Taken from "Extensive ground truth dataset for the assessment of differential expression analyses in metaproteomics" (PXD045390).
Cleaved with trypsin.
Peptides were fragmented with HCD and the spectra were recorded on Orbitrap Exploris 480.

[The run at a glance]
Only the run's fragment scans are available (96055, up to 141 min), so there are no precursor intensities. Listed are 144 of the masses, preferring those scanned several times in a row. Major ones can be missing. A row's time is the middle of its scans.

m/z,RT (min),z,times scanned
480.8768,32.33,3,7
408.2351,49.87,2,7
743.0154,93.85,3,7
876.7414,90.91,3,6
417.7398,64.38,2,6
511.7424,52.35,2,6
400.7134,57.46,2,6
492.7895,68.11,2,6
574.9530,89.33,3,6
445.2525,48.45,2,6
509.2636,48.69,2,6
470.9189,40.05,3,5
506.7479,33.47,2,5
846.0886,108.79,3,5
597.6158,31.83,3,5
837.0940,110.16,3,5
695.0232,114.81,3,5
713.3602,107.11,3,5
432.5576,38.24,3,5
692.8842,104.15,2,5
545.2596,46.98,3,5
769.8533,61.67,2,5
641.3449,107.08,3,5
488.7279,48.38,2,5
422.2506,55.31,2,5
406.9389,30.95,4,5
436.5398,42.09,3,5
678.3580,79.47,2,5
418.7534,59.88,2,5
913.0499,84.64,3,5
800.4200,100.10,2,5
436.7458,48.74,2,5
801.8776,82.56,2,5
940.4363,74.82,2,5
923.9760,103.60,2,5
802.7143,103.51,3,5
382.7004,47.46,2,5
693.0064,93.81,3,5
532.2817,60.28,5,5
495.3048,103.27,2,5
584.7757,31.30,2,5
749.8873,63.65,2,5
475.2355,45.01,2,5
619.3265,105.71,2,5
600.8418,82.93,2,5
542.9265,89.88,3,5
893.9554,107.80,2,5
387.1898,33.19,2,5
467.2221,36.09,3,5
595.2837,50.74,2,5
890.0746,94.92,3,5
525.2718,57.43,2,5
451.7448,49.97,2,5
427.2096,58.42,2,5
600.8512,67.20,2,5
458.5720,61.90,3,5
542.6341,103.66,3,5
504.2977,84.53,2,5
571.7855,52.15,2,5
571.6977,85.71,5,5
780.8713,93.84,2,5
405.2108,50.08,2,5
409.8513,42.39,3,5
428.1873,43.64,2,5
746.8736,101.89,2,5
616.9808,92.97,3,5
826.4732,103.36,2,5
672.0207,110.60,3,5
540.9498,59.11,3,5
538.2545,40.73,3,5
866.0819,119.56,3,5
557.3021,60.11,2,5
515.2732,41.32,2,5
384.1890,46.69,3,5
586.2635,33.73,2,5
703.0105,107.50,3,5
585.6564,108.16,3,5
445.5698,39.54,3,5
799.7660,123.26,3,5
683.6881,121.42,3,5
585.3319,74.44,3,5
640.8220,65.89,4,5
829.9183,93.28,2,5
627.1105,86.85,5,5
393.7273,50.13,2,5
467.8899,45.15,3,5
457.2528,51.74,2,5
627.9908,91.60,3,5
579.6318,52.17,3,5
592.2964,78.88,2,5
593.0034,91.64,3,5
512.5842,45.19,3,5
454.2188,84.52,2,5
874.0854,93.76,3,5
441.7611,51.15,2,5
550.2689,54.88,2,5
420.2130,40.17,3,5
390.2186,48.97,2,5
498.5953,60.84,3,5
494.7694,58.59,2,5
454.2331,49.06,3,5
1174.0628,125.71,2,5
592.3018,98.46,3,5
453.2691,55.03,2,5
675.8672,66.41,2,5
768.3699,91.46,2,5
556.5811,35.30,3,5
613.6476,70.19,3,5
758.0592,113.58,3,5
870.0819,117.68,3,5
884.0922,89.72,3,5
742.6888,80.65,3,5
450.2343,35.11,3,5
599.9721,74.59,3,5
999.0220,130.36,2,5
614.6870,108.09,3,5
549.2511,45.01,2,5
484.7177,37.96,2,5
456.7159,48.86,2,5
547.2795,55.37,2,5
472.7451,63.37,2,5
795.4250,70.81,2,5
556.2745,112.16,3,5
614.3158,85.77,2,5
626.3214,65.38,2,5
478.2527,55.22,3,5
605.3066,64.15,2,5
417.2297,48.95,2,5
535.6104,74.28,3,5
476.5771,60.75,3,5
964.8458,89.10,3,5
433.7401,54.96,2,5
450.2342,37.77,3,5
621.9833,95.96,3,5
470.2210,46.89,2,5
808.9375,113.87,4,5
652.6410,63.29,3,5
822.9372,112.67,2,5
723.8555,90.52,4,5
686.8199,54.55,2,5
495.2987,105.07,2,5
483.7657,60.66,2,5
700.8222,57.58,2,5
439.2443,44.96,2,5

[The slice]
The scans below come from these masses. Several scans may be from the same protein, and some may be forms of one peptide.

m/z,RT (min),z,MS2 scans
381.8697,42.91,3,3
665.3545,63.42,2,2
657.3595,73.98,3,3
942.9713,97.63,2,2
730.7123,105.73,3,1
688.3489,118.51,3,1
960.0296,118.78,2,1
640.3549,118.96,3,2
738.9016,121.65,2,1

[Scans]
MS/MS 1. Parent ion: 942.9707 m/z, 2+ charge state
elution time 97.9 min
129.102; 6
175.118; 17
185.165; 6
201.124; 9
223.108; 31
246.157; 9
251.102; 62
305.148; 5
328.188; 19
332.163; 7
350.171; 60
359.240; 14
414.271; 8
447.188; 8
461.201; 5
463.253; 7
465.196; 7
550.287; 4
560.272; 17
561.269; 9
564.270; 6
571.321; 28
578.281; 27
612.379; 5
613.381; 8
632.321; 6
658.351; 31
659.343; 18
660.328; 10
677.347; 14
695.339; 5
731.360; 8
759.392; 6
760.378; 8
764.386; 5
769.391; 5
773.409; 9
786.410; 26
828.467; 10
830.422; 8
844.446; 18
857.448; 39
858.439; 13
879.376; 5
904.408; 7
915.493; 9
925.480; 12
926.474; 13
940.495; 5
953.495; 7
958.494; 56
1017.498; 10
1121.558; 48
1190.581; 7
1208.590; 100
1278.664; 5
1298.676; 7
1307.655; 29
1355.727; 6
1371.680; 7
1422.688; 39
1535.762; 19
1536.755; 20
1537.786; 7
Fragment annotation: 175.118 [y1], 223.108 [a2], 246.157 [y2], 251.102 [b2], 328.188 [internal VLD], 332.163 [b3-H2O], 350.171 [b3], 359.240 [y3], 463.253 [b4], 465.196 [internal DVSY], 550.287 [a5], 560.272 [b5-H2O], 571.321 [y5], 578.281 [b5], 658.351 [y6], 659.343 [b6-H2O], 677.347 [b6], 764.386 [b7], 769.391 [y7-NH3], 786.410 [y7], 857.448 [y8], 958.494 [y9], 1121.558 [y10], 1190.581 [y11-H2O], 1208.590 [y11], 1307.655 [y12], 1422.688 [y13], 1535.762 [y14], 1536.755 [y14 13C]
Top candidate: SYVLDVSYTAQSPDLAR, firm
From: non-specific protein-tyrosine kinase (PssP, Q1MD28, Rhizobium johnstonii)

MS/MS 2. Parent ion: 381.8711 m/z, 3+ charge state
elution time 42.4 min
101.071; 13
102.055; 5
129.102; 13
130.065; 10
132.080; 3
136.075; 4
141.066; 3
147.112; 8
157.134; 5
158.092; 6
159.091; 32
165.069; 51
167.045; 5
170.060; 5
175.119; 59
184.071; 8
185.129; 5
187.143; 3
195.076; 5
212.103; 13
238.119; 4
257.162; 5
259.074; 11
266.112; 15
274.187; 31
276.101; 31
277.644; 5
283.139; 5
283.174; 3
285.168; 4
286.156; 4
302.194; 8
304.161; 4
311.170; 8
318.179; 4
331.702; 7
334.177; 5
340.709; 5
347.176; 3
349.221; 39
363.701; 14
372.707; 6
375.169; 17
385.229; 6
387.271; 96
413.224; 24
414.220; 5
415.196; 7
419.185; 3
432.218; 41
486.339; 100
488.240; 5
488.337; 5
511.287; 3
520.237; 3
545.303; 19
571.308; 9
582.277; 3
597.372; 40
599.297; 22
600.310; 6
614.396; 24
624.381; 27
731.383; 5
Fragment annotation: 101.071 [imm Q], 102.055 [imm E], 158.092 [y1-NH3], 159.091 [imm W], 175.119 [y1], 285.168 [b3], 304.161 [y2], 385.229 [a4], 413.224 [b4], 415.196 [y3-NH3], 432.218 [y3], 545.303 [y4], 582.277 [b5-NH3], 731.383 [y5]
Top candidate: RAGQWLQER, firm
From: non-specific protein-tyrosine kinase (PssP, Q1MD28, Rhizobium johnstonii)

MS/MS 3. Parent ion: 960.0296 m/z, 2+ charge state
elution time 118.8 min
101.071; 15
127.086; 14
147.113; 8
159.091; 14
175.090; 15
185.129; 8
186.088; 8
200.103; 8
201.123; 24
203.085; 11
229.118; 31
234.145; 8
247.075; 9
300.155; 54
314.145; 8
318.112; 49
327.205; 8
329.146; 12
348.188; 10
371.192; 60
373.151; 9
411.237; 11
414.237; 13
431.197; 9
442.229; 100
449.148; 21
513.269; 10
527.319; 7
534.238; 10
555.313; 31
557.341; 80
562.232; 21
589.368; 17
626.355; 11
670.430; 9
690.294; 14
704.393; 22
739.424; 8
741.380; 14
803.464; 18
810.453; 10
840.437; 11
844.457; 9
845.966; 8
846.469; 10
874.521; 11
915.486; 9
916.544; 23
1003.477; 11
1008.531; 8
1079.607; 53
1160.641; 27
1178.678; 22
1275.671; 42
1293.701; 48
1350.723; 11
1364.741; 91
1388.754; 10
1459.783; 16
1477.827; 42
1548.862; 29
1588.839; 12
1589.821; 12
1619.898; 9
Fragment annotation: 147.113 [y1], 185.129 [internal IA], 201.123 [a2], 229.118 [b2], 234.145 [y2], 300.155 [b3], 327.205 [internal IAAA], 348.188 [y3], 371.192 [b4], 414.237 [a5], 442.229 [b5], 527.319 [a6], 555.313 [b6], 589.368 [y5], 626.355 [b7], 704.393 [y6], 741.380 [b8], 803.464 [y7], 810.453 [y15 2+], 845.966 [y16 2+], 846.469 [y16 2+ 13C], 916.544 [y8], 1079.607 [y9], 1178.678 [y10], 1293.701 [y11], 1364.741 [y12], 1477.827 [y13], 1548.862 [y14], 1619.898 [y15]
Top candidate: DIAAAIADVYLVDKLNSK, firm
From: non-specific protein-tyrosine kinase (PssP, Q1MD28, Rhizobium johnstonii)

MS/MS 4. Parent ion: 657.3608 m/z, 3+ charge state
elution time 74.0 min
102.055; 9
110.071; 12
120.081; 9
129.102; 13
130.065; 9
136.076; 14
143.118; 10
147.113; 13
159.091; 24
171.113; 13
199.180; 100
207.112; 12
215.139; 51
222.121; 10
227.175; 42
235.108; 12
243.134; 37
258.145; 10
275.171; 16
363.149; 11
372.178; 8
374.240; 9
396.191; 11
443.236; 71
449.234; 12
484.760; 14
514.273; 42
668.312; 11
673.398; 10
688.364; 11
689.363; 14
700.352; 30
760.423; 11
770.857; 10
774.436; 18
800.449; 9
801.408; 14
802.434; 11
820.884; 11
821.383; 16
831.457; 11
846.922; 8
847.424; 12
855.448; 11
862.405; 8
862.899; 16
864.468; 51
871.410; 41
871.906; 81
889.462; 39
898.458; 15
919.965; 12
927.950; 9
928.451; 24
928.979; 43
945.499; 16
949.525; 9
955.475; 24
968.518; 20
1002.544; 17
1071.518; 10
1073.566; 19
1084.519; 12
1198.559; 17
Fragment annotation: 102.055 [imm E], 129.102 [y1-H2O], 147.113 [y1], 215.139 [a2], 243.134 [b2], 258.145 [y2-NH3], 275.171 [y2], 372.178 [b3], 374.240 [y3], 484.760 [b8 2+], 673.398 [y6], 774.436 [y7], 864.468 [y15 2+], 889.462 [y8], 928.979 [y16 2+], 968.518 [b8], 1002.544 [y9]
Top candidate: IEELRQQALDTDLAVQK, good
From: non-specific protein-tyrosine kinase (PssP, Q1MD28, Rhizobium johnstonii)
Likely also present: ILTTGFHNEGPTWAPNGR (3+), giving 227.175 [b2], 443.236 [y4], 514.273 [y5], 700.352 [y6], 898.458 [y8], 955.475 [y9], 1084.519 [y10], 1198.559 [y11]

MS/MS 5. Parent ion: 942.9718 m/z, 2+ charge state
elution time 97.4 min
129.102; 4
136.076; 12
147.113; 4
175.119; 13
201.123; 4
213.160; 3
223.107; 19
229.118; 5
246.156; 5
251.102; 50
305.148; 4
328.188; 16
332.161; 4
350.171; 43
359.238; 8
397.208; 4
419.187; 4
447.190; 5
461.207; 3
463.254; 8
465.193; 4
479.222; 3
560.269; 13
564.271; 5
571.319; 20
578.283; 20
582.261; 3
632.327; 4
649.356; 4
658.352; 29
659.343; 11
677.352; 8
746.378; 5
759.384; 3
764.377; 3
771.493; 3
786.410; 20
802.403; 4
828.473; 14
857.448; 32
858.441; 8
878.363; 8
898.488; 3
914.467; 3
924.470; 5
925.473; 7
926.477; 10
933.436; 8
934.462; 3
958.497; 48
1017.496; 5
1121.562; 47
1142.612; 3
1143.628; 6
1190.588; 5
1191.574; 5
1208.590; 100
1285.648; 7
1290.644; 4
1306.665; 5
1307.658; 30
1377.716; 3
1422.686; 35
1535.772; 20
The same precursor as scan 1. The peaks in common include scan 1's y7, y8, y9, y10, y11, y12, y13 and y14.
Fragment annotation: 136.076 [imm Y], 175.119 [y1], 201.123 [internal LD-CO], 213.160 [internal VL], 223.107 [a2], 229.118 [internal LD], 246.156 [y2], 251.102 [b2], 328.188 [internal VLD], 332.161 [b3-H2O], 350.171 [b3], 359.238 [y3], 397.208 [internal PDLA], 463.254 [b4], 560.269 [b5-H2O], 571.319 [y5], 578.283 [b5], 649.356 [a6], 658.352 [y6], 659.343 [b6-H2O], 677.352 [b6], 746.378 [b7-H2O], 759.384 [y14-H2O 2+], 764.377 [b7], 786.410 [y7], 857.448 [y8], 934.462 [parent-NH3 2+], 958.497 [y9], 1121.562 [y10], 1190.588 [y11-H2O], 1191.574 [y11-NH3], 1208.590 [y11], 1290.644 [y12-NH3], 1307.658 [y12], 1422.686 [y13], 1535.772 [y14]
Top candidate: SYVLDVSYTAQSPDLAR, firm
From: non-specific protein-tyrosine kinase (PssP, Q1MD28, Rhizobium johnstonii)

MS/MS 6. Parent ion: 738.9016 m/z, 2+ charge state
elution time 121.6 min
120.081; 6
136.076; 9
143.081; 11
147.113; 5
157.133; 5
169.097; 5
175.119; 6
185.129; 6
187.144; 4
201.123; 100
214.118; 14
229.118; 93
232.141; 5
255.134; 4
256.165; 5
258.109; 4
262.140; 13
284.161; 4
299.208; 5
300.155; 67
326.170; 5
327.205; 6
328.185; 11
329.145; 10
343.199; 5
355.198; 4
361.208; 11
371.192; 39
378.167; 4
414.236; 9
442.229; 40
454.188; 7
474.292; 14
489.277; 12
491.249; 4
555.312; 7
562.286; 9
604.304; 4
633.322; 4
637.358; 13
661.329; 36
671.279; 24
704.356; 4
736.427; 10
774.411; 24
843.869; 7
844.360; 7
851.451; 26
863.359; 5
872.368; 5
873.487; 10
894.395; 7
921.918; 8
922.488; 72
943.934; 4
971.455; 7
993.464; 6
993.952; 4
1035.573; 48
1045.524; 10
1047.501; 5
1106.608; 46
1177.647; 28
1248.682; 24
Against scan 3, this peptide measures about 442.26 Da lighter. The peaks in common include that scan's b2, b3, b4, b5, b6 and y1. Moved by the same mass: that scan's y6 to 262.140 (y2 here), y7 to 361.208 (y3 here), y8 to 474.292 (y4 here), y9 to 637.358 (y5 here), y10 to 736.427 (y6 here).
Fragment annotation: 136.076 [imm Y], 143.081 [internal AA], 147.113 [y1], 157.133 [internal IA-CO], 185.129 [internal IA], 201.123 [a2], 214.118 [internal AAA], 229.118 [b2], 256.165 [internal IAA], 262.140 [y2], 300.155 [b3], 327.205 [internal IAAA], 343.199 [y3-H2O], 361.208 [y3], 371.192 [b4], 378.167 [internal DVY], 414.236 [a5], 442.229 [b5], 474.292 [y4], 491.249 [internal DVYL], 555.312 [b6], 637.358 [y5], 736.427 [y6], 851.451 [y7], 922.488 [y8], 1035.573 [y9], 1106.608 [y10], 1177.647 [y11], 1248.682 [y12]
Top candidate: DIAAAIADVYLVDK, firm
From: non-specific protein-tyrosine kinase (PssP, Q1MD28, Rhizobium johnstonii)
Likely also present: VEVMTPEDHMGDVIGDLNSR (3+), giving 175.119 [y1], 328.185 [b3], 489.277 [y4], 604.304 [y5], 661.329 [y6], 774.411 [y7], 1045.524 [y10]

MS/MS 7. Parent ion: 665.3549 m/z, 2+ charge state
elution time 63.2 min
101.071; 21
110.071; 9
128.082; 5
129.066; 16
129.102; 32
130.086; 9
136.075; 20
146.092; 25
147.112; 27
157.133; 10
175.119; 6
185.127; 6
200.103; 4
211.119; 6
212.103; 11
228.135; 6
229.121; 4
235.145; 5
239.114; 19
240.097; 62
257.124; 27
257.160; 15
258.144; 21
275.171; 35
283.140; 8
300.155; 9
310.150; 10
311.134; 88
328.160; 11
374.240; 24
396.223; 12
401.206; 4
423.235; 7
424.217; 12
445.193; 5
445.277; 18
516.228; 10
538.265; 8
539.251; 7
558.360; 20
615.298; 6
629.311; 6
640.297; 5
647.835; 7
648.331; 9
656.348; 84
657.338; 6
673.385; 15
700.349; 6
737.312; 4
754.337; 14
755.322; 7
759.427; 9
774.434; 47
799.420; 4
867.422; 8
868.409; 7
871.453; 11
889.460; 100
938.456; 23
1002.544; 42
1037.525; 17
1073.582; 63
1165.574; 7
Relative to scan 4, this peptide measures about 640.37 Da lighter. Shared peaks include that scan's y1, y2, y3, y6, y7, y8 and y9. Moved by the same mass: that scan's b8 to 328.160 (b3 here).
Fragment annotation: 101.071 [a1], 129.102 [y1-H2O], 130.086 [y1-NH3], 147.112 [y1], 157.133 [internal AL-CO], 185.127 [internal AL], 200.103 [internal QA], 228.135 [internal VQ], 239.114 [b2-H2O], 240.097 [b2-NH3], 257.124 [b2], 257.160 [y2-H2O], 258.144 [y2-NH3], 275.171 [y2], 300.155 [internal ALD], 310.150 [b3-H2O], 311.134 [b3-NH3], 328.160 [b3], 374.240 [y3], 423.235 [b4-H2O], 424.217 [b4-NH3], 445.193 [internal LDTD], 445.277 [y4], 538.265 [b5-H2O], 558.360 [y5], 640.297 [b6-NH3], 656.348 [parent-H2O 2+], 673.385 [y6], 754.337 [b7-H2O], 755.322 [b7-NH3], 774.434 [y7], 867.422 [b8-H2O], 868.409 [b8-NH3], 871.453 [y8-H2O], 889.460 [y8], 938.456 [b9-H2O], 1002.544 [y9], 1037.525 [b10-H2O], 1073.582 [y10], 1165.574 [b11-H2O]
Top candidate: QQALDTDLAVQK, firm
From: non-specific protein-tyrosine kinase (PssP, Q1MD28, Rhizobium johnstonii)

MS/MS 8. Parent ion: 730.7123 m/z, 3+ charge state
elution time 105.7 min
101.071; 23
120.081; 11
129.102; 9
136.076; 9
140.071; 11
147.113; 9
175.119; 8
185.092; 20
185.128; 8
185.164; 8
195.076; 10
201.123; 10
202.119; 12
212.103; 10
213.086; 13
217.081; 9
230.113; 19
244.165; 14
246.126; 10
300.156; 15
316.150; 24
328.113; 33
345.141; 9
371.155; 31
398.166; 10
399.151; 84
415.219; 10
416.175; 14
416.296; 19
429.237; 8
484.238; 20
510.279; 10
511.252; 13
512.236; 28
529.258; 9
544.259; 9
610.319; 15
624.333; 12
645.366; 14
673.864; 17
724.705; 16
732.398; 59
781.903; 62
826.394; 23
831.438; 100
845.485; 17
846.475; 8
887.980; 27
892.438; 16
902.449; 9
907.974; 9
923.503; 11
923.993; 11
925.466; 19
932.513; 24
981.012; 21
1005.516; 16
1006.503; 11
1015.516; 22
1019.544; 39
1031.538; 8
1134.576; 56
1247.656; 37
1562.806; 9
Fragment annotation: 101.071 [a1], 129.102 [y1-H2O], 147.113 [y1], 185.128 [internal AI], 201.123 [internal VT], 202.119 [a2], 212.103 [b2-H2O], 213.086 [b2-NH3], 217.081 [internal TD], 230.113 [b2], 300.156 [internal DAI], 316.150 [internal VTD], 328.113 [b3-NH3], 345.141 [b3], 398.166 [b4-H2O], 399.151 [b4-NH3], 415.219 [internal VTDV], 416.175 [b4], 416.296 [y3], 429.237 [internal IVTD], 510.279 [y9 2+], 511.252 [b5-H2O], 512.236 [b5-NH3], 529.258 [b5], 610.319 [b6-H2O], 624.333 [y11 2+], 645.366 [y5], 673.864 [y12 2+], 724.705 [parent-H2O 3+], 732.398 [y6], 781.903 [y14 2+], 826.394 [b8-H2O], 831.438 [y15 2+], 845.485 [y7], 887.980 [y16 2+], 923.503 [y17 2+], 925.466 [b9-H2O], 932.513 [y8], 981.012 [y18 2+], 1019.544 [y9], 1031.538 [y19 2+], 1134.576 [y10], 1247.656 [y11], 1562.806 [y14]
Top candidate: QTDAIVTDVLDSSISNDLRK, firm
From: non-specific protein-tyrosine kinase (PssP, Q1MD28, Rhizobium johnstonii)

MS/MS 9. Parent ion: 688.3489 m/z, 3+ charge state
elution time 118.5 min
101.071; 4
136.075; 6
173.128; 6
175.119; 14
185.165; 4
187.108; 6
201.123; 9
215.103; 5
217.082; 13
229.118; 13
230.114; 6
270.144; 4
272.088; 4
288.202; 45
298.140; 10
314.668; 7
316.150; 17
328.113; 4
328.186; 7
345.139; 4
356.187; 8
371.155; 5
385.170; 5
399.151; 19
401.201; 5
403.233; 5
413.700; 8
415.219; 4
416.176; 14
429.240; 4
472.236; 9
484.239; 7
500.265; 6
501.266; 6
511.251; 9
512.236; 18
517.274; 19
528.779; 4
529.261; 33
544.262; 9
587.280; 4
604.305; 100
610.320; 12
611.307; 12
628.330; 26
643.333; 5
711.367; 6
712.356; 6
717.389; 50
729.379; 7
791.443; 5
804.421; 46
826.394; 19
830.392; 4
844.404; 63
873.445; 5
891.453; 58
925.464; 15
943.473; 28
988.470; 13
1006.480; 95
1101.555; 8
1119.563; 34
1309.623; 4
Fragment annotation: 101.071 [a1], 173.128 [internal VT-CO], 175.119 [y1], 187.108 [internal DV-CO], 201.123 [internal VT], 215.103 [internal DV], 217.082 [internal TD], 229.118 [internal LD], 230.114 [b2], 288.202 [y2], 298.140 [internal VTD-H2O], 316.150 [internal VTD], 328.113 [b3-NH3], 328.186 [internal DVL], 345.139 [b3], 399.151 [b4-NH3], 401.201 [internal TDAI], 403.233 [y3], 415.219 [internal VTDV], 416.176 [b4], 501.266 [a5], 511.251 [b5-H2O], 512.236 [b5-NH3], 517.274 [y4], 529.261 [b5], 587.280 [y5-NH3], 604.305 [y5], 610.320 [b6-H2O], 611.307 [b6-NH3], 628.330 [b6], 711.367 [b7-H2O], 712.356 [b7-NH3], 717.389 [y6], 729.379 [b7], 804.421 [y7], 826.394 [b8-H2O], 844.404 [b8], 873.445 [y8-H2O], 891.453 [y8], 925.464 [b9-H2O], 943.473 [b9], 988.470 [y9-H2O], 1006.480 [y9], 1101.555 [y10-H2O], 1119.563 [y10]
Top candidate: QTDAIVTDVLDSSISNDLR selected as M+1, firm
From: non-specific protein-tyrosine kinase (PssP, Q1MD28, Rhizobium johnstonii)

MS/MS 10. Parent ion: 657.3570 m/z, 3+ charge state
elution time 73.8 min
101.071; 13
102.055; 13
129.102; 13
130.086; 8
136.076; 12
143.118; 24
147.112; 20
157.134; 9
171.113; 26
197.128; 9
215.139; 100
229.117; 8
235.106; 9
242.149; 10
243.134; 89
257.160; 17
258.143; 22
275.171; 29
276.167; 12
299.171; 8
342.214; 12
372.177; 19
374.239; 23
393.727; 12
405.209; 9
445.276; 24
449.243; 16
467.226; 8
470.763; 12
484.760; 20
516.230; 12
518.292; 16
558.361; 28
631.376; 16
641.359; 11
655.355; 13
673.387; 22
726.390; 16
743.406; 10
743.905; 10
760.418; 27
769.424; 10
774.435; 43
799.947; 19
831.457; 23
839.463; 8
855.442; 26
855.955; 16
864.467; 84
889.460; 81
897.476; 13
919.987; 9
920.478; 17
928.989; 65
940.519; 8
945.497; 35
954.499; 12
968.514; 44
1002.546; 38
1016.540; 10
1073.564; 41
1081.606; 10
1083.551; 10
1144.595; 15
The same precursor as scan 4 and at about the same time. Recurring here: scan 4's y2, y3, y6, y7, y8, y9, y15 2+ and y16 2+.
Fragment annotation: 101.071 [imm Q], 102.055 [imm E], 129.102 [y1-H2O], 130.086 [y1-NH3], 147.112 [y1], 215.139 [a2], 229.117 [internal LD], 243.134 [b2], 257.160 [y2-H2O], 258.143 [y2-NH3], 275.171 [y2], 372.177 [b3], 374.239 [y3], 445.276 [y4], 449.243 [b7 2+], 484.760 [b8 2+], 558.361 [y5], 641.359 [b5], 673.387 [y6], 743.406 [y13 2+], 743.905 [y13 2+ 13C], 769.424 [b6], 774.435 [y7], 799.947 [y14 2+], 855.955 [y15-NH3 2+], 864.467 [y15 2+], 889.460 [y8], 897.476 [b7], 919.987 [y16-H2O 2+], 920.478 [y16-NH3 2+], 928.989 [y16 2+], 940.519 [a8], 968.514 [b8], 1002.546 [y9], 1081.606 [b9]
Top candidate: IEELRQQALDTDLAVQK, firm
From: non-specific protein-tyrosine kinase (PssP, Q1MD28, Rhizobium johnstonii)
Likely also present: GLAGANAEILETR (2+), giving 171.113 [b2], 242.149 [b3], 276.167 [y2], 299.171 [b4], 405.209 [y3], 518.292 [y4], 631.376 [y5], 760.418 [y6], 831.457 [y7], 945.497 [y8], 1016.540 [y9], 1073.564 [y10], 1144.595 [y11]

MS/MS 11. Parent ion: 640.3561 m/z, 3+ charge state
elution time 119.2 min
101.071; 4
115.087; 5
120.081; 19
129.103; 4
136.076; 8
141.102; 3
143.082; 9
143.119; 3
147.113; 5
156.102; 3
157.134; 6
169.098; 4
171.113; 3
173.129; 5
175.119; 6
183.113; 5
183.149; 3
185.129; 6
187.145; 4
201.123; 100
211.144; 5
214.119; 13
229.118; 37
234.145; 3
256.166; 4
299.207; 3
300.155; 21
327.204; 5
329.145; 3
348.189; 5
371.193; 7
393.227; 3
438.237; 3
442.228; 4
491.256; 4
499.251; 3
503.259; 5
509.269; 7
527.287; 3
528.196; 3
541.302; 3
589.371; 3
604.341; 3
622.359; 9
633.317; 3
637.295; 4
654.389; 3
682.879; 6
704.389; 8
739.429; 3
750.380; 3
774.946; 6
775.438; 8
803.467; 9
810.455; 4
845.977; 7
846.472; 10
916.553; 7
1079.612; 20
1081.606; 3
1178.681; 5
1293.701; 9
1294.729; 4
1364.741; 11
The same neutral mass as scan 3, at another charge and at about the same time. Shared peaks include scan 3's y7, y8, y9, y10, y11, y12, y15 2+ and y16 2+.
Fragment annotation: 115.087 [internal AA-CO], 129.103 [y1-H2O], 136.076 [imm Y], 143.082 [internal AA], 147.113 [y1], 157.134 [internal IA-CO], 185.129 [internal IA], 201.123 [a2], 214.119 [internal AAA], 229.118 [b2], 234.145 [y2], 256.166 [internal IAA], 300.155 [b3], 327.204 [internal IAAA], 348.189 [y3], 371.193 [b4], 393.227 [y7-H2O 2+], 442.228 [b5], 589.371 [y5], 682.879 [y12 2+], 704.389 [y6], 739.429 [y13 2+], 774.946 [y14 2+], 803.467 [y7], 810.455 [y15 2+], 845.977 [y16 2+], 846.472 [y16 2+ 13C], 916.553 [y8], 1079.612 [y9], 1178.681 [y10], 1293.701 [y11], 1364.741 [y12]
Top candidate: DIAAAIADVYLVDKLNSK, firm
From: non-specific protein-tyrosine kinase (PssP, Q1MD28, Rhizobium johnstonii)

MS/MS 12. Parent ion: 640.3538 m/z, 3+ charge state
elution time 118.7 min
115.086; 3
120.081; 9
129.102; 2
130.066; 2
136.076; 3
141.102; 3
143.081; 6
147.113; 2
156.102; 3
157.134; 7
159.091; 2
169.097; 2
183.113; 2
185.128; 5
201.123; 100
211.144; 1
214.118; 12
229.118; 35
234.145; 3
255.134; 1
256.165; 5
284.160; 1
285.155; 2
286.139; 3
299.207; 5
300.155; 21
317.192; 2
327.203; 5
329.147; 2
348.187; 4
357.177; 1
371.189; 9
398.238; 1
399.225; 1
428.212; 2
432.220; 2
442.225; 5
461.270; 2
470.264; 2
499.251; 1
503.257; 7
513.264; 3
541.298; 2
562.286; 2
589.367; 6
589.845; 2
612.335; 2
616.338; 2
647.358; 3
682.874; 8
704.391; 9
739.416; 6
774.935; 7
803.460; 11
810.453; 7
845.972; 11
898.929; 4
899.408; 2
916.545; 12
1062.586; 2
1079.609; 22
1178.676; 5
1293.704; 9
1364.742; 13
Same neutral mass as scan 3, at another charge and at about the same time. The peaks in common include scan 3's y7, y8, y9, y10, y11, y12, y15 2+ and y16 2+.
Fragment annotation: 115.086 [internal AA-CO], 129.102 [y1-H2O], 136.076 [imm Y], 143.081 [internal AA], 147.113 [y1], 157.134 [internal IA-CO], 185.128 [internal IA], 201.123 [a2], 214.118 [internal AAA], 229.118 [b2], 234.145 [y2], 256.165 [internal IAA], 286.139 [internal ADV], 300.155 [b3], 327.203 [internal IAAA], 348.187 [y3], 371.189 [b4], 399.225 [internal IADV], 442.225 [b5], 461.270 [y4], 589.367 [y5], 589.845 [y10 2+], 647.358 [y11 2+], 682.874 [y12 2+], 704.391 [y6], 739.416 [y13 2+], 774.935 [y14 2+], 803.460 [y7], 810.453 [y15 2+], 845.972 [y16 2+], 916.545 [y8], 1062.586 [y9-NH3], 1079.609 [y9], 1178.676 [y10], 1293.704 [y11], 1364.742 [y12]
Top candidate: DIAAAIADVYLVDKLNSK, firm
From: non-specific protein-tyrosine kinase (PssP, Q1MD28, Rhizobium johnstonii)

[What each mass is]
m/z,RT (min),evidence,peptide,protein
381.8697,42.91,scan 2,RAGQWLQER,PssP
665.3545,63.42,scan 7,QQALDTDLAVQK,PssP
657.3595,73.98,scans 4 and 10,IEELRQQALDTDLAVQK,PssP
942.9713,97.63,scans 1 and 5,SYVLDVSYTAQSPDLAR,PssP
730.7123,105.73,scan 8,QTDAIVTDVLDSSISNDLRK,PssP
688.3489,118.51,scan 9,QTDAIVTDVLDSSISNDLR selected as M+1,PssP
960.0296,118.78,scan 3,DIAAAIADVYLVDKLNSK,PssP
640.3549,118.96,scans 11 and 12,DIAAAIADVYLVDKLNSK,PssP
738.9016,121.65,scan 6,DIAAAIADVYLVDK,PssP

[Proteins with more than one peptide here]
- Scans 1, 2, 3, 4, 5, 6, 7, 8, 9, 10, 11 and 12: 8 peptides of non-specific protein-tyrosine kinase (PssP, Q1MD28, Rhizobium johnstonii). These scans cover residues 178-212, 218-243 and 296-315 of its 758 residues.